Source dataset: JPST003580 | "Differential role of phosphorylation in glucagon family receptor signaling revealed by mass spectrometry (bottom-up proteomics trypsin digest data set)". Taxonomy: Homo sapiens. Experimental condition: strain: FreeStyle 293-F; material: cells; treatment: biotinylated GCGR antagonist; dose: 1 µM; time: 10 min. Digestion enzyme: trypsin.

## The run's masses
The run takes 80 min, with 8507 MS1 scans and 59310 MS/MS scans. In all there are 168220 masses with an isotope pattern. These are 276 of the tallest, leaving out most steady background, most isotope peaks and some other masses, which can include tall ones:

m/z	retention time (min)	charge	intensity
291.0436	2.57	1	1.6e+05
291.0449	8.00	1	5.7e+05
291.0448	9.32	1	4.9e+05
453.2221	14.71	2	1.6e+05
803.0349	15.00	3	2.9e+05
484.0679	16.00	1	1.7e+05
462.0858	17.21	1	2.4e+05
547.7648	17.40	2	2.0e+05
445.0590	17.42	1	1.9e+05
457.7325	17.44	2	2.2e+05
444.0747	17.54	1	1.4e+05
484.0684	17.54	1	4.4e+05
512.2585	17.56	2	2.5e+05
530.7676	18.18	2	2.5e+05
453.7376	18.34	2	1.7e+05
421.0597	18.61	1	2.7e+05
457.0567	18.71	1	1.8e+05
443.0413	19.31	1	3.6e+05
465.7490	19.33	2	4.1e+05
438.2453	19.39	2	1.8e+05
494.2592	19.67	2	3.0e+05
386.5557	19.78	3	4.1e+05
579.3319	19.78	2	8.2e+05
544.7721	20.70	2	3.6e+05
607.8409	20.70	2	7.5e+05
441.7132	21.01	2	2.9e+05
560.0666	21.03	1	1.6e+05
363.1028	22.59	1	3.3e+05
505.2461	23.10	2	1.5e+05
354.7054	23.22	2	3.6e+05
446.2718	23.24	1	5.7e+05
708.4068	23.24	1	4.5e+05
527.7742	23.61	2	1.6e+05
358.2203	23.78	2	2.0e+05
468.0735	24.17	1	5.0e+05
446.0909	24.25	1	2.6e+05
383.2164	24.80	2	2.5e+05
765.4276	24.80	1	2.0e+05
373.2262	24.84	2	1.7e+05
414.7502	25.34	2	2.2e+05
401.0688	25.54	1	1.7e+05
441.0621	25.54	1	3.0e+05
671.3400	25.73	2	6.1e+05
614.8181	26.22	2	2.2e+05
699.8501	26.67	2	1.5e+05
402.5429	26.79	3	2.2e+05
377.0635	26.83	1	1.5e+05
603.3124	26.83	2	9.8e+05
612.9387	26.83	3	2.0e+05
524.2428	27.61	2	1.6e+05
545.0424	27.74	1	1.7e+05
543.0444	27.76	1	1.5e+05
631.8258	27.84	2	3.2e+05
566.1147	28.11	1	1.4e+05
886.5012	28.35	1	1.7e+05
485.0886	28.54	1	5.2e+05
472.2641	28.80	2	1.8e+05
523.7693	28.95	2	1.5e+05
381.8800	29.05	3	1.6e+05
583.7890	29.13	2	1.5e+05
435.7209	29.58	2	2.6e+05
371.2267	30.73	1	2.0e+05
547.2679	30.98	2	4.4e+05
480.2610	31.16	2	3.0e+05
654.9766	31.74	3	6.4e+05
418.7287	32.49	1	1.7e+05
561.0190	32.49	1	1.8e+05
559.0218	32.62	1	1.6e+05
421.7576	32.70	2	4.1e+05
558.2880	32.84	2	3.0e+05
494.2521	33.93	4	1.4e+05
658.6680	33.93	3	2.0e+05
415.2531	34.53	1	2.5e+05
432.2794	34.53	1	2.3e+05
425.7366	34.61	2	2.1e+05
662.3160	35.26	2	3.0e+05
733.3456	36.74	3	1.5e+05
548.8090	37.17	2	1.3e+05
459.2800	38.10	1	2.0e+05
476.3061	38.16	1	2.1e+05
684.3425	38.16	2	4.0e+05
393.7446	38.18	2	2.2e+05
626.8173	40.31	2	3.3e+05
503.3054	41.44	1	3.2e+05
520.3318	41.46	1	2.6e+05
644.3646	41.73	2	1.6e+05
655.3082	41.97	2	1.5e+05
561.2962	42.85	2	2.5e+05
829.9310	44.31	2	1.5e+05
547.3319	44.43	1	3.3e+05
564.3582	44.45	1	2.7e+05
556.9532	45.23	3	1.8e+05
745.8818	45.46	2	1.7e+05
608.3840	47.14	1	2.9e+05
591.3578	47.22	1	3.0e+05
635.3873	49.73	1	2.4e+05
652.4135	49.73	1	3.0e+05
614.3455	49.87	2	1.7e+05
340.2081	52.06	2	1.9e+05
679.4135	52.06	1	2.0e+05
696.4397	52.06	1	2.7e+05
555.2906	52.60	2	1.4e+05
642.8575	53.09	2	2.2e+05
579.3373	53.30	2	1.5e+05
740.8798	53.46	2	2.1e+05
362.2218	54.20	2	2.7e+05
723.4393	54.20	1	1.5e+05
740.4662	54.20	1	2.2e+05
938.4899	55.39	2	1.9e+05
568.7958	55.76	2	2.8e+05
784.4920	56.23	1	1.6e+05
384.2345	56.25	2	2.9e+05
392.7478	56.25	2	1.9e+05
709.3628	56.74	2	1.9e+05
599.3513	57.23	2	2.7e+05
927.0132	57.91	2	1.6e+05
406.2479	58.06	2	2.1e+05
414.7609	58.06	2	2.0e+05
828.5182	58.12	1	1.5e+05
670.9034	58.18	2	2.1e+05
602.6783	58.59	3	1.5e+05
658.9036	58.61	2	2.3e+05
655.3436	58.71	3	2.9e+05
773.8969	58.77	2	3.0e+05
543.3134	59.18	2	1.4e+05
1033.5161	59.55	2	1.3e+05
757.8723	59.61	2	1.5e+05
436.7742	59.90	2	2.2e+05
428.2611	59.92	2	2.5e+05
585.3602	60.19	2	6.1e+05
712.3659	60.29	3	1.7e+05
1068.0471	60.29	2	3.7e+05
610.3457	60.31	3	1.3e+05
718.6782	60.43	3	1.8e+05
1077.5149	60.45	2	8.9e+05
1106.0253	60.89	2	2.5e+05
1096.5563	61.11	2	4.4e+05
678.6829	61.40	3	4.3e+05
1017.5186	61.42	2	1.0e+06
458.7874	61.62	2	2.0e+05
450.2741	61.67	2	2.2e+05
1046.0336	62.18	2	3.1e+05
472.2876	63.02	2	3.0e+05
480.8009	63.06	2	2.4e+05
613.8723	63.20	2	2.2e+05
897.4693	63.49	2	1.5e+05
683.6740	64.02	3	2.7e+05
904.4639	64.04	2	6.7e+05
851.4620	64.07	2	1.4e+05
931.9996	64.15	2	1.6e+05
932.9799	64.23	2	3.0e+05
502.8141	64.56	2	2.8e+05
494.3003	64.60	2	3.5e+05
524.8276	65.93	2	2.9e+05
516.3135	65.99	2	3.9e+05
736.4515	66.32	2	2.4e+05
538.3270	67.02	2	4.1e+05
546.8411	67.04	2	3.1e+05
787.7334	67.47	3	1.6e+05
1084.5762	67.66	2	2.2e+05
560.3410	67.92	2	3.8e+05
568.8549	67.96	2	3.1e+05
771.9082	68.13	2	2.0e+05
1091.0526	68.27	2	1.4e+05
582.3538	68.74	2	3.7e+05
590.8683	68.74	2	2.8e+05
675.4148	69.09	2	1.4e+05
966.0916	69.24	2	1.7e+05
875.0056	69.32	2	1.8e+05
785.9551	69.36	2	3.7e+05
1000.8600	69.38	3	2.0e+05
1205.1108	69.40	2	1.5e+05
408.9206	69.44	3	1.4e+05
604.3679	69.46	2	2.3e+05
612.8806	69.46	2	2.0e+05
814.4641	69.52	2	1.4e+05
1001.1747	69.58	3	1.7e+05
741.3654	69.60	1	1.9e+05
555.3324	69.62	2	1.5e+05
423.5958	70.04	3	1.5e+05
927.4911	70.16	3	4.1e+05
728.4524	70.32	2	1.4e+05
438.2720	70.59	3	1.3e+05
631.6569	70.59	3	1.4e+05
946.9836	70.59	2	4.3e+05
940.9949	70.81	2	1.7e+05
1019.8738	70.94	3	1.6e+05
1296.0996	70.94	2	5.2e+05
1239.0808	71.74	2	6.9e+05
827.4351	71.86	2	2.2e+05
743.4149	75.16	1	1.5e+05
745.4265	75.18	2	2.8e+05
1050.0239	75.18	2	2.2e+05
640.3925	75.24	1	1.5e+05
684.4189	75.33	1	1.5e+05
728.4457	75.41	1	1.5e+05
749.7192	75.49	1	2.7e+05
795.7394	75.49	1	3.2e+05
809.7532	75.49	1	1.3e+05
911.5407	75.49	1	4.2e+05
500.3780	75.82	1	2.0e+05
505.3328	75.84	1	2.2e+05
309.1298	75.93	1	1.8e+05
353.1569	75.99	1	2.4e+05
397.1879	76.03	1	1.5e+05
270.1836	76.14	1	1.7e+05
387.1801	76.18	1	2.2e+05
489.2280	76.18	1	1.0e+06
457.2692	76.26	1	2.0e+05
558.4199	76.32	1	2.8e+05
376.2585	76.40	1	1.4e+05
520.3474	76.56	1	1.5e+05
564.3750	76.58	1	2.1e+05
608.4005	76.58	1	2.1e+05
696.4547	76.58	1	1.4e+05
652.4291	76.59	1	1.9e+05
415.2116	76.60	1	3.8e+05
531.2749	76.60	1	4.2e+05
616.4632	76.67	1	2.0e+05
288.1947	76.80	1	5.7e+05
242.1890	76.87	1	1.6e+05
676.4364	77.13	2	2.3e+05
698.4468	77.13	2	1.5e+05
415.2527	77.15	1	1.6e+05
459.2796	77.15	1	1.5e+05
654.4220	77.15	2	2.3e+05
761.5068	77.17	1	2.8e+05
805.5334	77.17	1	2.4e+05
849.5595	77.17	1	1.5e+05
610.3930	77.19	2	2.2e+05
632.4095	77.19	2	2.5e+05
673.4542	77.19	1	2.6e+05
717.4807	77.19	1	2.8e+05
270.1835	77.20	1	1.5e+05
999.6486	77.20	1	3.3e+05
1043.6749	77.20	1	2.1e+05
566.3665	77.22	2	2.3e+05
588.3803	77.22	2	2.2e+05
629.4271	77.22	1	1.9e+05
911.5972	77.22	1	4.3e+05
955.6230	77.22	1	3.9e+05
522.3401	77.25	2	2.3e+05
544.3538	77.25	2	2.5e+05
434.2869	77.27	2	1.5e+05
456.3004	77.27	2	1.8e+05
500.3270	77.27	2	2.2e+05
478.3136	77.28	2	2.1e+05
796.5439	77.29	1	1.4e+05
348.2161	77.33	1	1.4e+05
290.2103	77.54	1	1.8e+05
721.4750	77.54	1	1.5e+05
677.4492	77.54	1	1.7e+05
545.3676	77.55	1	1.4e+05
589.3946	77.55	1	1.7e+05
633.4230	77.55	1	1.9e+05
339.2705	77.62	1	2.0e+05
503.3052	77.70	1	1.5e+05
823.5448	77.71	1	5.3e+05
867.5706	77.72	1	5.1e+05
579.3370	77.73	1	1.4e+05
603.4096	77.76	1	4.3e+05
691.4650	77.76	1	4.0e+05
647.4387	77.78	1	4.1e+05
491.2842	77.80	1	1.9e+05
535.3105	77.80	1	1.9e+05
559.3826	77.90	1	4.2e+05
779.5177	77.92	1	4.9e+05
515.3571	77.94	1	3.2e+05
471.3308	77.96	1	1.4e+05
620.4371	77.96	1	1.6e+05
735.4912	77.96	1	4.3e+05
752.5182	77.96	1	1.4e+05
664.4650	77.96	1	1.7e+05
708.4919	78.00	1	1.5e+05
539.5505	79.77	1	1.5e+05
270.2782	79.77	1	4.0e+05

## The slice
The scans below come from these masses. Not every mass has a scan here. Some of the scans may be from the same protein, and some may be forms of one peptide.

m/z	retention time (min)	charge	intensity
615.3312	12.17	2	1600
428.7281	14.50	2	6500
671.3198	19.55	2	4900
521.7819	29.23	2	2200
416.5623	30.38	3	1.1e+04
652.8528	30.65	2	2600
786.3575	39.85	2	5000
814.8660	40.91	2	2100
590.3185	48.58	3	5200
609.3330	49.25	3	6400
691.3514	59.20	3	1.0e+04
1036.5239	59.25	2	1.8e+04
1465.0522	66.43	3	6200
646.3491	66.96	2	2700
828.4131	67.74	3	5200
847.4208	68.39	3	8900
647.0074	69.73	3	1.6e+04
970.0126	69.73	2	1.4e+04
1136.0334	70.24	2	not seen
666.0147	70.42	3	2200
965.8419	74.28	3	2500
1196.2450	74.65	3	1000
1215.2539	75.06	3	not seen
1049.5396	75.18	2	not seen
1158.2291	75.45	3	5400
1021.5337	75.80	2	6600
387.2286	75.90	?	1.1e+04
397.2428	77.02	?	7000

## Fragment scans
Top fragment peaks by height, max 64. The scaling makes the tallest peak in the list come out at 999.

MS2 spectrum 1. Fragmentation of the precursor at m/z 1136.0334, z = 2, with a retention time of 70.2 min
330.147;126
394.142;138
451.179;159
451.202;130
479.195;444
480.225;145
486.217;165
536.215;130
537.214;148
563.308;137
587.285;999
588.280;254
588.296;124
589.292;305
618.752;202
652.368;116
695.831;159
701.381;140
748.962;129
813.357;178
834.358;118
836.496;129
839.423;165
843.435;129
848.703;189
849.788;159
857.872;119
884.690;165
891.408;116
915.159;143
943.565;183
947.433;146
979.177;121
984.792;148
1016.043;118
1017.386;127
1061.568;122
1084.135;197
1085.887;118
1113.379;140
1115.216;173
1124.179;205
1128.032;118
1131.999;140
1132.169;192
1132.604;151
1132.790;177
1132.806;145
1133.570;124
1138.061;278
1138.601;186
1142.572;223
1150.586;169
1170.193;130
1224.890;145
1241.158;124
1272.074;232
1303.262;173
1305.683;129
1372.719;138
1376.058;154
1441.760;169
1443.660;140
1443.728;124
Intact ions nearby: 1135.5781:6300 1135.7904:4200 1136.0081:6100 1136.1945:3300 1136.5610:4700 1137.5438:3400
Proposed peptide: [Carbamidomethyl]-EYFGEFGEIEAIELPMDPK [35%]
Protein: Heterogeneous nuclear ribonucleoprotein A/B (HNRNPAB, Q99729), if the peptide is right
Assignments: y(5) 587.29, y(10) 1142.57, b(3)-H2O 479.20, b(4)-H2O 536.22

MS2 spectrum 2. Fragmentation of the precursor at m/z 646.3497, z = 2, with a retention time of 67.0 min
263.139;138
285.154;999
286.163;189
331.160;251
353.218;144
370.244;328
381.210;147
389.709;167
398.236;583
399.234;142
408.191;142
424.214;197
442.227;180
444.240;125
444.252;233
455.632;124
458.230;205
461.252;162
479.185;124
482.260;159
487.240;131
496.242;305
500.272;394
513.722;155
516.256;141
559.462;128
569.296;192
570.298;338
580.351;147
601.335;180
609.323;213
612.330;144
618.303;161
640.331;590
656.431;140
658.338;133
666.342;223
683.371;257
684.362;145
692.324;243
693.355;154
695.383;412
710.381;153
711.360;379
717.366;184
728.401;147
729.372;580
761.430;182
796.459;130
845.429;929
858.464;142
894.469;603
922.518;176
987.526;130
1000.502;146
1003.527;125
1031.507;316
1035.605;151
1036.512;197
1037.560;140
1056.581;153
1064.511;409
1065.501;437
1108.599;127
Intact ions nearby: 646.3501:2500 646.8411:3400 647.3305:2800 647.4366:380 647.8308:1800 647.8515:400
Proposed peptide: GLNLPTSITSAAF [65%]
Protein: AT-rich interactive domain-containing protein 3B (ARID3B, Q8IVW6) (or a close relative), if the peptide is right
Assignments: y(5) 496.24, y(6) 609.32, y(9) 894.47, b(3) 285.15, b(4) 398.24, b(7) 683.37, b(8) 796.46, b(4)-NH3 381.21, b(7)-NH3 666.34, b(11)-H2O 1037.56, b(12)-H2O 1108.60, a(4) 370.24, internal-TSAA 331.16, internal-PTSIT 500.27

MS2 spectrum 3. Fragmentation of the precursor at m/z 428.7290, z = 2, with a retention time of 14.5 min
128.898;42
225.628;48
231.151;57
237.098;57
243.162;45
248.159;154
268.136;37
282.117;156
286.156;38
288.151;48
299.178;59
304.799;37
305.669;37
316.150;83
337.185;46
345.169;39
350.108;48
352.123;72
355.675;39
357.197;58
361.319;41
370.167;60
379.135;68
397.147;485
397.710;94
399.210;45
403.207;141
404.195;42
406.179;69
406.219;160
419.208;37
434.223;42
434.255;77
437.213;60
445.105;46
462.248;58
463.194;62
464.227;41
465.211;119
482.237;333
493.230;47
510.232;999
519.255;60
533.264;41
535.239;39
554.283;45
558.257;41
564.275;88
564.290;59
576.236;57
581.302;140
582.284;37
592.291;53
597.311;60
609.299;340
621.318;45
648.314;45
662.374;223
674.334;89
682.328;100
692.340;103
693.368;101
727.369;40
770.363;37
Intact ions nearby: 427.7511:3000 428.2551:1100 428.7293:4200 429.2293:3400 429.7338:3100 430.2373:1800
Proposed peptide: [Carbamidomethyl]-HSDLVTK [55%]; else H[Carbamidomethyl]SDLVTK [30%]
Same sequence; the site is what is uncertain.
Protein: Acetyl-CoA carboxylase 1 (ACACA, Q13085)
Assignments for the first candidate: y(2) 248.16, y(6) 662.37, b(2) 282.12, b(3) 397.15, b(4) 510.23, b(5) 609.30, b(6)++ 355.68, b(3)-H2O 379.14, b(6)-H2O 692.34, a(4) 482.24, a(5) 581.30, internal-SDL 316.15

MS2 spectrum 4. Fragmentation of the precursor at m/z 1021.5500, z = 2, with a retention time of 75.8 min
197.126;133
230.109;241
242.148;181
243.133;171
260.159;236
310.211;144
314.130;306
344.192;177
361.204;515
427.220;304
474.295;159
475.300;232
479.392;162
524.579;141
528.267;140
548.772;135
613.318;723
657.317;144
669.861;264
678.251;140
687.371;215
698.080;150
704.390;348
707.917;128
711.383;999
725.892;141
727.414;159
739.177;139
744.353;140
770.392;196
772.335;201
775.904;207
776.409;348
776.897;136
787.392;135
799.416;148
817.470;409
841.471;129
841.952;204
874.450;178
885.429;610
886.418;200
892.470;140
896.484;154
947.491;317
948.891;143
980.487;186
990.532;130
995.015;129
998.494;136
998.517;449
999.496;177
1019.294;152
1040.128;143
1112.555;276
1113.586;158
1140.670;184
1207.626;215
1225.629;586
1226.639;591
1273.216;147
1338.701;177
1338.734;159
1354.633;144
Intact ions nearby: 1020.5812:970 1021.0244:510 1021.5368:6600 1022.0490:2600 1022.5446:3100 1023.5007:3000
Proposed peptide: DPTLTDELLNILTELTQL [99%]
Protein: Acetyl-CoA carboxylase 1 (ACACA, Q13085)
Assignments: y(2) 260.16, y(3) 361.20, y(4) 474.30, y(6) 704.39, y(7) 817.47, b(3) 314.13, b(4) 427.22, b(5) 528.27, b(7) 772.34, b(8) 885.43, b(9) 998.49, b(10) 1112.56, b(11) 1225.63, b(12) 1338.70, y(2)-H2O 242.15, y(2)-NH3 243.13, y(10)-NH3 1140.67, b(9)-H2O 980.49, b(11)-H2O 1207.63, b(11) isotope 1226.64

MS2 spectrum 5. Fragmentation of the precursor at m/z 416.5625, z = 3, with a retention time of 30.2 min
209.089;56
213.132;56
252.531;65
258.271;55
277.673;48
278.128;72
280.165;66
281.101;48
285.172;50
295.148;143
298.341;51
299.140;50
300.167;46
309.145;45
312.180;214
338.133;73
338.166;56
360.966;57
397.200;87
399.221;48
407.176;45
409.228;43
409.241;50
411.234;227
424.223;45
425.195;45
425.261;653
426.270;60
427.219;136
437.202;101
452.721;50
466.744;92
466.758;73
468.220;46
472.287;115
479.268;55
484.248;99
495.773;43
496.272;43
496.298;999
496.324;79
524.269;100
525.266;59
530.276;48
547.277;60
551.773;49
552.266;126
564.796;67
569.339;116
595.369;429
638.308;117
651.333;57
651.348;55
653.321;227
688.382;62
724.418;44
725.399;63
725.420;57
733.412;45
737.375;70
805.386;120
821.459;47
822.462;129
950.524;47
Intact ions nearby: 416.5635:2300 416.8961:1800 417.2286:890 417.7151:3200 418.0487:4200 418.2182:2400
Proposed peptide: TPVEPEVAIHR [99%]
Protein: Small ribosomal subunit protein uS10 (RPS20, P60866)
Assignments: y(2) 312.18, y(3) 425.26, y(3)++ 213.13, y(4) 496.30, y(5) 595.37, y(6) 724.42, y(7) 821.46, y(7)++ 411.23, y(8) 950.52, b(4) 427.22, b(5) 524.27, b(6) 653.32, y(2)-NH3 295.15, y(4)-NH3 479.27, y(8)-H2O++ 466.76, b(3)-H2O 280.17, a(4) 399.22, internal-PVEPE 552.27, internal-PVEPEV 651.33

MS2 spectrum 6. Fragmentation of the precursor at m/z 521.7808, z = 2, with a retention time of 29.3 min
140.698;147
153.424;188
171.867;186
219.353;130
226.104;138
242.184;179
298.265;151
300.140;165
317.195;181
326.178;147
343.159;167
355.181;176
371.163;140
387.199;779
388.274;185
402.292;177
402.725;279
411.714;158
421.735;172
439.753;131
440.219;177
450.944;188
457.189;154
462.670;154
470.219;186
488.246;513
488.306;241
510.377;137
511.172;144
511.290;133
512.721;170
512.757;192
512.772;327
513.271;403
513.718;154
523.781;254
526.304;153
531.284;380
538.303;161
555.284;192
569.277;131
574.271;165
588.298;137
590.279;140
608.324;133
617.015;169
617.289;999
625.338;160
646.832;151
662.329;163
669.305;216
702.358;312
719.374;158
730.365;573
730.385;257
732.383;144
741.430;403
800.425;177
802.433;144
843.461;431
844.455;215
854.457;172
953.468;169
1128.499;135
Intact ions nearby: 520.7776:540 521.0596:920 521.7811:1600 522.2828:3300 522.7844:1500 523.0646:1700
Proposed peptide: QAILETPDR [99%]
Protein: Forkhead box protein P4 (FOXP4, Q8IVH2)
Assignments: y(3) 387.20, y(4) 488.25, y(5) 617.29, y(7) 843.46, y(5)-H2O++ 300.14, precursor-H2O++ 512.77, precursor-NH3++ 513.27

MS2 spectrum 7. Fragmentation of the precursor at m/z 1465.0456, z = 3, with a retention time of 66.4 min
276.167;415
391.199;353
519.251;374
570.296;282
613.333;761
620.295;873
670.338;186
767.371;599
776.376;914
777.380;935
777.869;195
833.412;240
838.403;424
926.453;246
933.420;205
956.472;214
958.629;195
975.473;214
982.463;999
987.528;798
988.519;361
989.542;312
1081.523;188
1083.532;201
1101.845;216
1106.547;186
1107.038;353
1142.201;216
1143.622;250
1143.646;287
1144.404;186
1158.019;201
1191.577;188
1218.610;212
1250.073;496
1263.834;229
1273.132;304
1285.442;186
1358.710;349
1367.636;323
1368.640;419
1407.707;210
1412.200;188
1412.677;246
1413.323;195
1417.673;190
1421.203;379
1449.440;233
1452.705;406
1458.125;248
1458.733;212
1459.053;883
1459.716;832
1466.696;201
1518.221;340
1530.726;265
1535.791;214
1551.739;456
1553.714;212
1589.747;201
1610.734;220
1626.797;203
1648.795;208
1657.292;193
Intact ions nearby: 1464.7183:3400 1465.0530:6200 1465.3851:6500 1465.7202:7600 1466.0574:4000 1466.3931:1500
Proposed peptide: unidentified

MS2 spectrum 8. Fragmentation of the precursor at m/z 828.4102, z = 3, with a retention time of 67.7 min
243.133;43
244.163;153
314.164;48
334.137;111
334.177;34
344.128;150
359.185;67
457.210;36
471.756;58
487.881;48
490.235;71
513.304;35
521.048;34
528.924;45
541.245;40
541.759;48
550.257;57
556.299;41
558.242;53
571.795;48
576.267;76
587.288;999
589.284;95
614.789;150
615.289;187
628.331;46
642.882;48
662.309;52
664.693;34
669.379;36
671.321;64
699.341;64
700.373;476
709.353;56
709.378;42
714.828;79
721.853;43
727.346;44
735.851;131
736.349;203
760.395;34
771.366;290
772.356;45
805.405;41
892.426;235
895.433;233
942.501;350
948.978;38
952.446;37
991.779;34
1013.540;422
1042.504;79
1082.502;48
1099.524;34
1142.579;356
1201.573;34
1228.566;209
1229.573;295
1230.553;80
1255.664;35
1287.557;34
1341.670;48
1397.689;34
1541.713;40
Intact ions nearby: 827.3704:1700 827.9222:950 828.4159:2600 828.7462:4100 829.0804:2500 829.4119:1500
Proposed peptide: IREYFGEFGEIEAIELPMDPK [99%]
Protein: Heterogeneous nuclear ribonucleoprotein A/B (HNRNPAB, Q99729)
Assignments: y(2) 244.16, y(4) 490.24, y(5) 587.29, y(6) 700.37, y(8) 942.50, y(8)++ 471.76, y(9) 1013.54, y(10) 1142.58, y(10)++ 571.80, y(11) 1255.66, y(11)++ 628.33, b(5) 709.38, b(7) 895.43, b(8) 1042.50, b(9) 1099.52, b(9)++ 550.26, b(10) 1228.57, b(10)++ 614.79, b(11) 1341.67, b(11)++ 671.32, b(12)++ 735.85, b(13) 1541.71, b(13)++ 771.37, b(15)++ 892.43, b(16)++ 948.98, y(17)-H2O++ 952.45, b(9)-NH3 1082.50, b(9)-NH3++ 541.76, b(12)-NH3++ 727.35, internal-EI 243.13, internal-PMD 344.13, internal-LPMD 457.21, b(10)++ isotope 615.29, b(12)++ isotope 736.35, b(10) isotope 1229.57

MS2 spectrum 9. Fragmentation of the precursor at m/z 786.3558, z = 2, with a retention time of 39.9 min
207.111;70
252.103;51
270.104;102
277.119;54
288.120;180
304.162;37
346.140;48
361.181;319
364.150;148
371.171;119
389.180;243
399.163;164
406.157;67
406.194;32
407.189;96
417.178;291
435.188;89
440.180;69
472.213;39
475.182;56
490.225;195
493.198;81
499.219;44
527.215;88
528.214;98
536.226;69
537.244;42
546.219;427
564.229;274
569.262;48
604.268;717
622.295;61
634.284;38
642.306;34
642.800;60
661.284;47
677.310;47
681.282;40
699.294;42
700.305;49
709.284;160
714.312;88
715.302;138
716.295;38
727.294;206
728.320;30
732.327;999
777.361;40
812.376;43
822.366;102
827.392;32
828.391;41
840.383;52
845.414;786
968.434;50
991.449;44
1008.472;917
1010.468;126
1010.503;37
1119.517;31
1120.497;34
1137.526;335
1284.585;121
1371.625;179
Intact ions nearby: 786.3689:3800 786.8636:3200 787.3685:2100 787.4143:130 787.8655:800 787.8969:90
Proposed peptide: EASFEYLQNEGER [99%]
Protein: Acetyl-CoA carboxylase 1 (ACACA, Q13085) (or a close relative)
Assignments: y(2) 304.16, y(3) 361.18, y(4) 490.23, y(5) 604.27, y(6) 732.33, y(7) 845.41, y(8) 1008.47, y(9) 1137.53, y(9)++ 569.26, y(10) 1284.59, y(10)++ 642.80, y(11) 1371.63, b(3) 288.12, b(4) 435.19, b(5) 564.23, b(6) 727.29, b(7) 840.38, b(8) 968.43, y(4)-H2O 472.21, y(6)-H2O 714.31, y(6)-NH3 715.30, y(7)-H2O 827.39, y(7)-NH3 828.39, y(8)-NH3 991.45, y(9)-H2O 1119.52, y(9)-NH3 1120.50, y(10)-NH3++ 634.28, y(11)-H2O++ 677.31, b(3)-H2O 270.10, b(4)-H2O 417.18, b(5)-H2O 546.22, b(6)-H2O 709.28, b(7)-H2O 822.37, a(4) 407.19, a(6) 699.29, internal-FE 277.12, internal-SFE-H2O 346.14, internal-SFE 364.15, internal-EYL 406.19, internal-FEY 440.18, internal-SFEY 527.22

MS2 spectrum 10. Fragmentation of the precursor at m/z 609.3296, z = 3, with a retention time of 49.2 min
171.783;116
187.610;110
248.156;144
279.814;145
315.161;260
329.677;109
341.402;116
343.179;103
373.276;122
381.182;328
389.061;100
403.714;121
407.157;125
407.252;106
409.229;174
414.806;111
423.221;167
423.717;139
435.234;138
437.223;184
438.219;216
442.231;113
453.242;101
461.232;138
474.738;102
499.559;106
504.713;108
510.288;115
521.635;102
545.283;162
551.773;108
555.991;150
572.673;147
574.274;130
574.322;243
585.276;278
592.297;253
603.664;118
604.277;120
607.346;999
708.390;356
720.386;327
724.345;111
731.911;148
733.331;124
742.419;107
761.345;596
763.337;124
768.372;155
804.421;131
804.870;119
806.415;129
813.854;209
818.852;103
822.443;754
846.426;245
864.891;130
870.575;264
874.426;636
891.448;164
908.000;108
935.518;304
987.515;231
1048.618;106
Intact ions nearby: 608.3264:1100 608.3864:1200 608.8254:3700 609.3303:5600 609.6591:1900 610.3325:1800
Proposed peptide: [Carbamidomethyl]-QGPLHGMLINTPYVTK [45%]; else QGPLH[Carbamidomethyl]GMLINTPYVTK [5%]
Same sequence; the site is what is uncertain.
Protein: Acetyl-CoA carboxylase 1 (ACACA, Q13085), if the peptide is right
Assignments for the first candidate: y(2) 248.16, y(4) 510.29, y(5) 607.35, y(6) 708.39, y(7) 822.44, y(8) 935.52, y(9) 1048.62, b(4) 453.24, b(8) 891.45, y(7)-H2O 804.42, b(4)-H2O 435.23, b(6)-H2O++ 315.16, b(7)-NH3 761.35, b(8)-NH3 874.43, b(8)-H2O++ 437.22, b(9)-NH3 987.52

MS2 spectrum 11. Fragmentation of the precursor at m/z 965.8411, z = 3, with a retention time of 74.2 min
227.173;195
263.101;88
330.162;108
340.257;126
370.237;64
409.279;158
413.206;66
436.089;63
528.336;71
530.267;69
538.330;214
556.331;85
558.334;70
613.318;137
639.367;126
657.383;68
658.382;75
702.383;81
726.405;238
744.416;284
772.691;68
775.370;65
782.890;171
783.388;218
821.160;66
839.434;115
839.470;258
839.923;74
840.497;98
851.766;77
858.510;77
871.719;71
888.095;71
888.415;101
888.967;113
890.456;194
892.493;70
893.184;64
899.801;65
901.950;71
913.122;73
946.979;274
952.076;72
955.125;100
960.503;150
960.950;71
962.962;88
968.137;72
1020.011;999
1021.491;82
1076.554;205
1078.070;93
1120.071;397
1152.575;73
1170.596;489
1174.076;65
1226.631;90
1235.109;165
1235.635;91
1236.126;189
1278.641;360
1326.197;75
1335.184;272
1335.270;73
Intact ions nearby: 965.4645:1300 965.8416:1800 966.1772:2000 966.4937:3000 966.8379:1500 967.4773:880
Proposed peptide: LILSETSIFDVLPNFFYH[Carbamidomethyl]SNQVVR [65%]
Protein: Acetyl-CoA carboxylase 1 (ACACA, Q13085), if the peptide is right
Assignments: y(6) 702.38, y(8)++ 530.27, y(12)++ 782.89, y(13)++ 839.43, y(14)++ 888.97, y(16)++ 1020.01, y(17)++ 1076.55, y(18)++ 1120.07, y(19)++ 1170.60, y(20)++ 1235.11, y(21)++ 1278.64, y(22)++ 1335.18, y(22)+++ 890.46, b(2) 227.17, b(3) 340.26, b(5) 556.33, b(6) 657.38, b(7) 744.42, b(4)-H2O 409.28, b(5)-H2O 538.33, b(6)-H2O 639.37, b(7)-H2O 726.41, a(5) 528.34, internal-FD 263.10, y(12)++ isotope 783.39

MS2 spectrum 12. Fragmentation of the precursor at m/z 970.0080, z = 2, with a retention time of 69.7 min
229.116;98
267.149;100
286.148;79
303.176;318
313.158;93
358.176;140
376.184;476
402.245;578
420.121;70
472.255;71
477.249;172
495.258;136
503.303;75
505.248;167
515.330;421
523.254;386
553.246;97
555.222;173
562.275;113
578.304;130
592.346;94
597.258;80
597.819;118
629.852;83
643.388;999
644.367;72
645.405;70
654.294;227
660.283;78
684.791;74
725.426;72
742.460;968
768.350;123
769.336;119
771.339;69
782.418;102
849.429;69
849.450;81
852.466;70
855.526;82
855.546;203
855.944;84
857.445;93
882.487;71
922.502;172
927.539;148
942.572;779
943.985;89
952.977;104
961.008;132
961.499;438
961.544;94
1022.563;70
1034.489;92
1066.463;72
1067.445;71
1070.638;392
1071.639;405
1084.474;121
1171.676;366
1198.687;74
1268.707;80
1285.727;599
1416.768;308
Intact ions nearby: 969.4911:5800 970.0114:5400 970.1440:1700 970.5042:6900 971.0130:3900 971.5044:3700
Proposed peptide: EVFFMNTQSIVQLVQR [99%]
Protein: Acetyl-CoA carboxylase 1 (ACACA, Q13085)
Assignments: y(2) 303.18, y(3) 402.25, y(4) 515.33, y(5) 643.39, y(6) 742.46, y(7) 855.55, y(8) 942.57, y(9) 1070.64, y(10) 1171.68, y(11) 1285.73, y(12) 1416.77, y(13)++ 782.42, y(14)++ 855.94, b(2) 229.12, b(3) 376.18, b(4) 523.25, b(5) 654.29, b(6) 768.35, b(9) 1084.47, y(2)-NH3 286.15, y(6)-NH3 725.43, y(11)-NH3 1268.71, b(3)-H2O 358.18, b(4)-H2O 505.25, b(9)-H2O 1066.46, b(9)-NH3 1067.45, a(4) 495.26, precursor-H2O++ 961.01, precursor-NH3++ 961.50, y(9) isotope 1071.64

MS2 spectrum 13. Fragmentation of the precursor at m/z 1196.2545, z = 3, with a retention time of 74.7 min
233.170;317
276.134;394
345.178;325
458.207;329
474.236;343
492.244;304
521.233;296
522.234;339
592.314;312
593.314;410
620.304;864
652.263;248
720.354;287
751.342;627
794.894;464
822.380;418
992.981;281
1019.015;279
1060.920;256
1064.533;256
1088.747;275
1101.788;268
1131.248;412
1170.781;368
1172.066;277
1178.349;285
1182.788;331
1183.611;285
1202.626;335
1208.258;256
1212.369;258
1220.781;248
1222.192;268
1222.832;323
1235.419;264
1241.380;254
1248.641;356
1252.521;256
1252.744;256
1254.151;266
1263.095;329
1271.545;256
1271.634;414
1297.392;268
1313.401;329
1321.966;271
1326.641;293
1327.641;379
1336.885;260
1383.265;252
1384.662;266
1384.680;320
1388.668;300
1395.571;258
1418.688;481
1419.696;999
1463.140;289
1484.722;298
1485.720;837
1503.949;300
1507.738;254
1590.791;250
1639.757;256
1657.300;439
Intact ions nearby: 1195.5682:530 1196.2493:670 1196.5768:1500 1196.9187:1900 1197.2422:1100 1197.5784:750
Proposed peptide: FQSSAVMALQEAC[Carbamidomethyl]EAYLVGLFEDTNLC[Carbamidomethyl]AIHAK [90%]
Protein: Histone H3.1 (H3C1, P68431)
Assignments: y(12) 1418.69, y(14)++ 794.89, y(23)++ 1326.64, b(2) 276.13, b(5) 521.23, b(6) 620.30, b(7) 751.34, b(8) 822.38

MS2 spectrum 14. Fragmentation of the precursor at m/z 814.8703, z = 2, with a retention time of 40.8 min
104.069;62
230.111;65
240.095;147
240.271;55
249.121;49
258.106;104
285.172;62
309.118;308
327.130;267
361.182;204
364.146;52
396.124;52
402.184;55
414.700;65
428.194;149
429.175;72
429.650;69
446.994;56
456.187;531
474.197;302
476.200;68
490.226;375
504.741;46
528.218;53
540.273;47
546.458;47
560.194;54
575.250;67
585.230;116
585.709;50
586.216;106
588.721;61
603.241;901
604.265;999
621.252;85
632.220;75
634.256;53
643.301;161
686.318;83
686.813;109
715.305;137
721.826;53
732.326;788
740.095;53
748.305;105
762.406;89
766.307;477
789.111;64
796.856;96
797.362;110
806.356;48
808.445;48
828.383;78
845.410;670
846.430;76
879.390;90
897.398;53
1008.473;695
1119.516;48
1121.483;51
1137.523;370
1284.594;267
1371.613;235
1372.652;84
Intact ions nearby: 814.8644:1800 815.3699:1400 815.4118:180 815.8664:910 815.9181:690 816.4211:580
Compared with scan 9, this peptide measures about 57.03 Da heavier. The peaks in common include scan 9's y(4), y(5), y(6), y(7), y(8), y(9), y(10) and y(11). Moved by the same mass: scan 9's b(5) to 621.25, b(7) to 897.40.
Proposed peptide: [Carbamidomethyl]-EASFEYLQNEGER [70%]; else E[Carbamidomethyl]ASFEYLQNEGER [10%]
Same sequence; the site is what is uncertain.
Protein: Acetyl-CoA carboxylase 1 (ACACA, Q13085) (or a close relative), if the peptide is right
Assignments for the first candidate: y(3) 361.18, y(4) 490.23, y(5) 604.27, y(6) 732.33, y(7) 845.41, y(8) 1008.47, y(8)++ 504.74, y(9) 1137.52, y(10) 1284.59, y(11) 1371.61, y(11)++ 686.32, y(12)++ 721.83, b(2) 258.11, b(5) 621.25, b(7) 897.40, y(6)-NH3 715.31, y(7)-NH3 828.38, y(7)-NH3++ 414.70, y(9)-H2O 1119.52, b(2)-H2O 240.10, b(3)-H2O 327.13, b(4)-H2O 474.20, b(5)-H2O 603.24, b(6)-H2O 766.31, b(7)-H2O 879.39, b(9)-H2O 1121.48, a(2) 230.11, precursor-NH3++ 806.36, internal-QNEG 429.18

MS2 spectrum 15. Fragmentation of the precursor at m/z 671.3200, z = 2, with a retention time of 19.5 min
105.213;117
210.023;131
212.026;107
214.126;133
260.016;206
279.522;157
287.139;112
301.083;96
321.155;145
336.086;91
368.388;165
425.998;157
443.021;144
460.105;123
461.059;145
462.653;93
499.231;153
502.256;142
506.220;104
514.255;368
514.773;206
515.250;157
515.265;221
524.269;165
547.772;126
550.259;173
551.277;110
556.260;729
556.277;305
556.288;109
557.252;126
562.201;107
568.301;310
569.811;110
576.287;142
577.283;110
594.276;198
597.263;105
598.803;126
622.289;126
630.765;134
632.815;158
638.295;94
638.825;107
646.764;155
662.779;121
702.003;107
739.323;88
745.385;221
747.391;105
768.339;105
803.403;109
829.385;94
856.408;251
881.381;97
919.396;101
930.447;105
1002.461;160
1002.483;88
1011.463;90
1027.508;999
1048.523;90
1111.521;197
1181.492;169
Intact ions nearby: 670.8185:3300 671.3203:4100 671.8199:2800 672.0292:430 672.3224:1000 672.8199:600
Proposed peptide: GEGAPGQPAEDSVK [90%]
Protein: Forkhead box protein P4 (FOXP4, Q8IVH2)
Assignments: y(5) 577.28, y(7) 745.39, y(9) 930.45, y(10) 1027.51, y(10)++ 514.26, b(7) 597.26, y(8)-NH3 856.41

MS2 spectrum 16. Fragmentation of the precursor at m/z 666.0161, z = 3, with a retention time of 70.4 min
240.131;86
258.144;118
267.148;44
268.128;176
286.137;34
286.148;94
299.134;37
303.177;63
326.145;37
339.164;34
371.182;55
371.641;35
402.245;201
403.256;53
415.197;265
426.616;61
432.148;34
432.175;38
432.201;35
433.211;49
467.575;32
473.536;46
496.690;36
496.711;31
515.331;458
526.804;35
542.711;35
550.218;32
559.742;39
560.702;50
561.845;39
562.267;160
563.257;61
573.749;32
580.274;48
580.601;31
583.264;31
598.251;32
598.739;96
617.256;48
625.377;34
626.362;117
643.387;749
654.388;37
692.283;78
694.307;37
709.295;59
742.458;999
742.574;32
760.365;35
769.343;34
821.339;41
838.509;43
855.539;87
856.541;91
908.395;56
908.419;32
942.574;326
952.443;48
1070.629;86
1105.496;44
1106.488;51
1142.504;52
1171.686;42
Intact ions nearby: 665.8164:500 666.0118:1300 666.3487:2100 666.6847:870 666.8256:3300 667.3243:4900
Proposed peptide: [Carbamidomethyl]-EVFFMNTQSIVQLVQR [35%]; else E[Carbamidomethyl]VFFMNTQSIVQLVQR [20%]
Same sequence; the site is what is uncertain.
Protein: Acetyl-CoA carboxylase 1 (ACACA, Q13085), if the peptide is right
Assignments for the first candidate: y(2) 303.18, y(3) 402.25, y(4) 515.33, y(5) 643.39, y(6) 742.46, y(7) 855.54, y(8) 942.57, y(9) 1070.63, y(10) 1171.69, b(2) 286.14, b(3) 433.21, b(4) 580.27, y(2)-NH3 286.15, y(5)-NH3 626.36, y(7)-NH3 838.51, b(2)-H2O 268.13, b(3)-H2O 415.20, b(4)-H2O 562.27, b(7)-H2O 908.40, a(2) 258.14, y(7) isotope 856.54

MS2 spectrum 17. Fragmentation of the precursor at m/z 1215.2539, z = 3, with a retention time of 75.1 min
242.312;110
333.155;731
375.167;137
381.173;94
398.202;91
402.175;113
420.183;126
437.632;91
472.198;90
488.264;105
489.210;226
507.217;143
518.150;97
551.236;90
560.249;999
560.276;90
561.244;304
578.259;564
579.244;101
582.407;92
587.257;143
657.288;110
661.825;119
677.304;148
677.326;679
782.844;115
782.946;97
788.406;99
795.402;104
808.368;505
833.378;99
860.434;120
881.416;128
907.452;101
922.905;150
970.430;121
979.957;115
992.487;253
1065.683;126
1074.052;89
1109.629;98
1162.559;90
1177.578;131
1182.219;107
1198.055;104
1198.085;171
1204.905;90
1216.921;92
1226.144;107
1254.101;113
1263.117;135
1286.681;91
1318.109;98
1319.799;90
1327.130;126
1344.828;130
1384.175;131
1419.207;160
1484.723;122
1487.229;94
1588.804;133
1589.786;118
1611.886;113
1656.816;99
Proposed peptide: [Carbamidomethyl]-FQSSAVMALQEAC[Carbamidomethyl]EAYLVGLFEDTNLC[Carbamidomethyl]AIHAK [40%]
Protein: Histone H3.1 (H3C1, P68431), if the peptide is right
Assignments: y(14) 1588.80, y(20)++ 1162.56, y(21)++ 1198.09, b(2) 333.16, b(3) 420.18, b(4) 507.22, b(5) 578.26, b(6) 677.33, b(7) 808.37, b(9) 992.49, y(22)-NH3++ 1254.10, y(23)-NH3++ 1318.11, b(3)-H2O 402.18, b(4)-H2O 489.21, b(5)-H2O 560.25

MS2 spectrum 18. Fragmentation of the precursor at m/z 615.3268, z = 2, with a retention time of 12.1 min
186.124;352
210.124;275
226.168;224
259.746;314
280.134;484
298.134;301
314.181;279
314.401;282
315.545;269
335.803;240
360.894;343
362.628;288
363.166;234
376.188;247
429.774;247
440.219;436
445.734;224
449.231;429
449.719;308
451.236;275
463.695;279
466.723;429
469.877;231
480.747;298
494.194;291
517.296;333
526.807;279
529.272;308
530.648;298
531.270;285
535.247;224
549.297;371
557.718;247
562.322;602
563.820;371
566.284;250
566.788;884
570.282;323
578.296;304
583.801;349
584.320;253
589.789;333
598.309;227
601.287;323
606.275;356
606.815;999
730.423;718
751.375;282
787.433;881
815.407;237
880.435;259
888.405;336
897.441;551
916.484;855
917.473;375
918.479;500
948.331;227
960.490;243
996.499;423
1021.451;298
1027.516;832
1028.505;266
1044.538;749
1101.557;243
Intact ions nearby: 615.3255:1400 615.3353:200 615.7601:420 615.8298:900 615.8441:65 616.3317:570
Proposed peptide: [Carbamidomethyl]-KQEGPATQVSK [60%]; else K[Carbamidomethyl]QEGPATQVSK [25%]
Same sequence; the site is what is uncertain.
Protein: Treacle protein (TCOF1, Q13428)
Assignments for the first candidate: y(5) 562.32, y(7) 730.42, y(8) 787.43, y(9) 916.48, y(10) 1044.54, b(1) 186.12, b(2) 314.18, b(8) 897.44, b(8)++ 449.23, b(9) 996.50, y(10)-NH3 1027.52, b(7)-H2O 751.38, b(7)-H2O++ 376.19, b(8)-H2O++ 440.22, precursor-NH3++ 606.82

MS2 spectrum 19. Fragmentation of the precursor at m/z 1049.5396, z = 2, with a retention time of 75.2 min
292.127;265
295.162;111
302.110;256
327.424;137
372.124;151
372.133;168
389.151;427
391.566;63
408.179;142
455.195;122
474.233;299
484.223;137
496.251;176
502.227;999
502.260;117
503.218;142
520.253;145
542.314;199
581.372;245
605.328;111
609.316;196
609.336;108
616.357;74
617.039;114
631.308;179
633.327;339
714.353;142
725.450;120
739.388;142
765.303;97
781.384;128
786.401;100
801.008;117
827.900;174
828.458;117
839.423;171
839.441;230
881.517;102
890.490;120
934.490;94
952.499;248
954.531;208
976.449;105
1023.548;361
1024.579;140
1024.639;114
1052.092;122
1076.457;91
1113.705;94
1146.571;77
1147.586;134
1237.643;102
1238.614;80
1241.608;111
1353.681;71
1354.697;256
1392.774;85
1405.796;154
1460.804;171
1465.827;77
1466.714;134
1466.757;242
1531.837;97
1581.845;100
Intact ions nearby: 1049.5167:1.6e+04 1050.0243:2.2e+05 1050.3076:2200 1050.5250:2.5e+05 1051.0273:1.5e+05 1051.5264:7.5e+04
Proposed peptide: [Carbamidomethyl]-DFSLILDDVAITELSFSR [40%]
Protein: Prohibitin-2 (PHB2, Q99623), if the peptide is right
Assignments: y(4) 496.25, y(5) 609.34, y(7) 839.42, y(8) 952.50, y(9) 1023.55, y(11) 1237.64, b(5) 633.33, b(8) 976.45, b(10) 1146.57, y(8)-H2O 934.49, b(2)-H2O 302.11, b(3)-H2O 389.15, b(4)-H2O 502.23, a(2) 292.13, a(5) 605.33

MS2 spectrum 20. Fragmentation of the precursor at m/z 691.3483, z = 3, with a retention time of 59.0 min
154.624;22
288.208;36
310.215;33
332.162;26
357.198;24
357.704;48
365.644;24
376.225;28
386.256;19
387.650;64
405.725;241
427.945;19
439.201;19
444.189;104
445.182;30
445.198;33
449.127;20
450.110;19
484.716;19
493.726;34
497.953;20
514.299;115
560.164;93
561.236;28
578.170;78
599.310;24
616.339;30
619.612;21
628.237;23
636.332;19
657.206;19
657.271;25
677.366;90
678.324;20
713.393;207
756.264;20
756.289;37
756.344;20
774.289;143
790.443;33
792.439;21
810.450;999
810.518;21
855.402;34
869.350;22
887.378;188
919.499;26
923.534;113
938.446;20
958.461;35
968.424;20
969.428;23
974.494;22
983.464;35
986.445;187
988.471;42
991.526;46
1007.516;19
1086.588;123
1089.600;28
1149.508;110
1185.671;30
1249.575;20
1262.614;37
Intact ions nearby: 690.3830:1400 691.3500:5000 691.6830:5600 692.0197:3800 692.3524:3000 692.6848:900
Proposed peptide: EC[Carbamidomethyl]C[Carbamidomethyl]QPVLVYIPPQAELR [99%]
Protein: Acetyl-CoA carboxylase 1 (ACACA, Q13085)
Assignments: y(2) 288.21, y(5) 616.34, y(6) 713.39, y(6)++ 357.20, y(7) 810.45, y(7)++ 405.73, y(8) 923.53, y(9) 1086.59, y(10) 1185.67, b(3) 450.11, b(4) 578.17, b(6) 774.29, b(7) 887.38, b(8) 986.45, b(9) 1149.51, b(10) 1262.61, y(5)-NH3 599.31, y(7)-H2O 792.44, b(4)-H2O 560.16, b(5)-H2O 657.21, b(6)-H2O 756.29, b(7)-H2O 869.35, b(8)-H2O 968.42, b(8)-NH3 969.43, internal-PVL 310.22, internal-LVY 376.23, internal-C[Carbamidomethyl]C[Carbamidomethyl]Q 449.13, internal-PPQAEL 636.33

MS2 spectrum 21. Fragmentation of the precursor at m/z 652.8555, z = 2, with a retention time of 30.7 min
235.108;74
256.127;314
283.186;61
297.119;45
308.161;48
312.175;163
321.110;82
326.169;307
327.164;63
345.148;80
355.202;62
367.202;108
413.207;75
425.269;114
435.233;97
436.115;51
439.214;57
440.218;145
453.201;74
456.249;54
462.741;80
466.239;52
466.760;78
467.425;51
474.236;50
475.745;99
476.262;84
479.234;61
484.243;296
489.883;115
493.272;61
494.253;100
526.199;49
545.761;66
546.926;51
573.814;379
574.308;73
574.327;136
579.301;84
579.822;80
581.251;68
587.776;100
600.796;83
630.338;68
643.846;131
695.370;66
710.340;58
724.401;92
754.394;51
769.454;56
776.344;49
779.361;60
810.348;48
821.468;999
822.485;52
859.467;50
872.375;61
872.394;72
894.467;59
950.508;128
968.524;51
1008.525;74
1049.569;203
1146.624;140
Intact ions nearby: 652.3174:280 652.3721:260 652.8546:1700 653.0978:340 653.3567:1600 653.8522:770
Against scan 5, the neutral mass is about 57.03 Da heavier. The peaks in common include that scan's y(2), y(3), y(6), y(7) and y(8). Shifted by that mass: that scan's b(4) to 484.24, b(6) to 710.34.
Proposed peptide: [Carbamidomethyl]-TPVEPEVAIHR [80%]
Protein: Small ribosomal subunit protein uS10 (RPS20, P60866), if the peptide is right
Assignments: y(2) 312.18, y(3) 425.27, y(6) 724.40, y(7) 821.47, y(8) 950.51, y(9) 1049.57, y(10) 1146.62, y(10)++ 573.81, b(2) 256.13, b(3) 355.20, b(4) 484.24, b(6) 710.34, y(8)-H2O++ 466.76, a(4) 456.25, precursor-H2O++ 643.85, internal-PVE-H2O 308.16, internal-PVE 326.17

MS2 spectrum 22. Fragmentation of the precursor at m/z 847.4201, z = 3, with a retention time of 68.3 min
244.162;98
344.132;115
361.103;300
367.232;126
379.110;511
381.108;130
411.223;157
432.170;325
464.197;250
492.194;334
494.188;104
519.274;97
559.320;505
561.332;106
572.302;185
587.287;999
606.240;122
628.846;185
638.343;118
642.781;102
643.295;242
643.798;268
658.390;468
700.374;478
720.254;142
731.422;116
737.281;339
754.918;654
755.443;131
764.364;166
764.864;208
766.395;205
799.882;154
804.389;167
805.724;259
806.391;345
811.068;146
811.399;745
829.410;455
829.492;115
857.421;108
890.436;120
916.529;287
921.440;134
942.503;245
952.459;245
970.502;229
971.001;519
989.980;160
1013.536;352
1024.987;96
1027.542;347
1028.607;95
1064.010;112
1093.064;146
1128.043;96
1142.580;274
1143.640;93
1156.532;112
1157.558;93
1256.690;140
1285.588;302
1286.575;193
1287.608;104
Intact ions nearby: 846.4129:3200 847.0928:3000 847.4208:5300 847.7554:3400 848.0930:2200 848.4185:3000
Proposed peptide: [Carbamidomethyl]-IREYFGEFGEIEAIELPMDPK [30%]; else IREYFGE[Carbamidomethyl]FGEIEAIELPMDPK [10%]; else IRE[Carbamidomethyl]YFGEFGEIEAIELPMDPK [5%]
Same sequence; the site is what is uncertain.
Protein: Heterogeneous nuclear ribonucleoprotein A/B (HNRNPAB, Q99729), if the peptide is right
Assignments for the first candidate: y(2) 244.16, y(5) 587.29, y(6) 700.37, y(7) 829.41, y(8) 942.50, y(9) 1013.54, y(10) 1142.58, b(5) 766.40, b(7) 952.46, b(9) 1156.53, b(10) 1285.59, b(10)++ 643.30, b(12)++ 764.36, b(13)++ 799.88, y(7)-H2O 811.40, b(6)-NH3 806.39, b(10)++ isotope 643.80, b(12)++ isotope 764.86

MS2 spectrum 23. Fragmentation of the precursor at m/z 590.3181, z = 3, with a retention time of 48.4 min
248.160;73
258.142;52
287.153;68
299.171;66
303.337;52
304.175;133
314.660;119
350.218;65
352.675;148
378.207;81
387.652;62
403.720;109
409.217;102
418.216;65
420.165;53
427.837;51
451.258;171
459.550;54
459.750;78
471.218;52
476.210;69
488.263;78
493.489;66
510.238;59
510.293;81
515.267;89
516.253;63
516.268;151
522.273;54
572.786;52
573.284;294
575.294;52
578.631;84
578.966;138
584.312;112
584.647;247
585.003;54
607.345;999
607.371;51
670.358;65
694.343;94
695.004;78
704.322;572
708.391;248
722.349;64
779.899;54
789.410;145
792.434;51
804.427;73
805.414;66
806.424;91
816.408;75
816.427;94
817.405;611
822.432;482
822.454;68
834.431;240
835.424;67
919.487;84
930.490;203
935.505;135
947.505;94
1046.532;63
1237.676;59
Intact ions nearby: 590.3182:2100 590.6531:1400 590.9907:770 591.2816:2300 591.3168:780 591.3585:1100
Proposed peptide: QGPLHGMLINTPYVTK [90%]
Protein: Acetyl-CoA carboxylase 1 (ACACA, Q13085)
Assignments: y(2) 248.16, y(4) 510.29, y(5) 607.35, y(5)++ 304.18, y(6) 708.39, y(7) 822.43, y(8) 935.51, y(14)++ 792.43, b(8) 834.43, b(9) 947.51, y(7)-H2O 804.43, y(7)-NH3 805.41, y(8)-NH3++ 459.75, b(4)-H2O 378.21, b(5)-H2O 515.27, b(5)-NH3 516.25, b(5)-H2O++ 258.14, b(6)-NH3 573.28, b(7)-NH3 704.32, b(8)-H2O 816.43, b(8)-NH3 817.41, b(9)-NH3 930.49, b(10)-H2O++ 522.27, precursor-H2O+++ 584.31, precursor-NH3+++ 584.65, internal-NTPY 476.21

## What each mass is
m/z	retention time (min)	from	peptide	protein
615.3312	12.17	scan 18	[Carbamidomethyl]-KQEGPATQVSK (site uncertain)	TCOF1
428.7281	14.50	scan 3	[Carbamidomethyl]-HSDLVTK (site uncertain)	ACACA
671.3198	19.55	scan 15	GEGAPGQPAEDSVK	FOXP4
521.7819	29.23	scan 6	QAILETPDR	FOXP4
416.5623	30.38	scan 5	TPVEPEVAIHR	RPS20
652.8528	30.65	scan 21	[Carbamidomethyl]-TPVEPEVAIHR (uncertain)	RPS20, if the peptide is right
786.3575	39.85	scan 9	EASFEYLQNEGER	ACACA (or a close relative)
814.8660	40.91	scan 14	[Carbamidomethyl]-EASFEYLQNEGER (uncertain)	ACACA (or a close relative), if the peptide is right
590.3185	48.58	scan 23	QGPLHGMLINTPYVTK	ACACA
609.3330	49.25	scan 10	[Carbamidomethyl]-QGPLHGMLINTPYVTK (only a guess)	ACACA, if the peptide is right
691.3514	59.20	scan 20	EC[Carbamidomethyl]C[Carbamidomethyl]QPVLVYIPPQAELR	ACACA
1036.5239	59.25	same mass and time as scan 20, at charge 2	EC[Carbamidomethyl]C[Carbamidomethyl]QPVLVYIPPQAELR	ACACA
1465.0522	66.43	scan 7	unknown	-
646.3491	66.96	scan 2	GLNLPTSITSAAF (uncertain)	ARID3B (or a close relative), if the peptide is right
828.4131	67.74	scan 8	IREYFGEFGEIEAIELPMDPK	HNRNPAB
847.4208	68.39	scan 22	[Carbamidomethyl]-IREYFGEFGEIEAIELPMDPK (only a guess)	HNRNPAB, if the peptide is right
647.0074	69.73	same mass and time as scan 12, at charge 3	EVFFMNTQSIVQLVQR	ACACA
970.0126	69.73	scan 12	EVFFMNTQSIVQLVQR	ACACA
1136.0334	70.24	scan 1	[Carbamidomethyl]-EYFGEFGEIEAIELPMDPK (only a guess)	HNRNPAB, if the peptide is right
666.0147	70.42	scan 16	[Carbamidomethyl]-EVFFMNTQSIVQLVQR (only a guess)	ACACA, if the peptide is right
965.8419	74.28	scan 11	LILSETSIFDVLPNFFYH[Carbamidomethyl]SNQVVR (uncertain)	ACACA, if the peptide is right
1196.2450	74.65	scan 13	FQSSAVMALQEAC[Carbamidomethyl]EAYLVGLFEDTNLC[Carbamidomethyl]AIHAK	H3C1
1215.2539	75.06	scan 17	[Carbamidomethyl]-FQSSAVMALQEAC[Carbamidomethyl]EAYLVGLFEDTNLC[Carbamidomethyl]AIHAK (only a guess)	H3C1, if the peptide is right
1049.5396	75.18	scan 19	[Carbamidomethyl]-DFSLILDDVAITELSFSR (only a guess)	PHB2, if the peptide is right
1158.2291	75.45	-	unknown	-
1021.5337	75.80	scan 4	DPTLTDELLNILTELTQL	ACACA
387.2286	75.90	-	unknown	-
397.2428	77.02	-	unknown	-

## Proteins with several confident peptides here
- Scans 3, 4, 9, 12, 20 and 23: 6 peptides of Acetyl-CoA carboxylase 1 (ACACA, Q13085). These scans cover residues 959-974, 1052-1069, 1429-1448, 1565-1580 and 2073-2089 of its 2346 residues. 1 of the peptides could also come from a close relative. Scans 10, 11, 14 and 16 may belong here too.
- Scans 6 and 15: 2 peptides of Forkhead box protein P4 (FOXP4, Q8IVH2). These scans cover residues 233-246 and 478-486 of its 680 residues.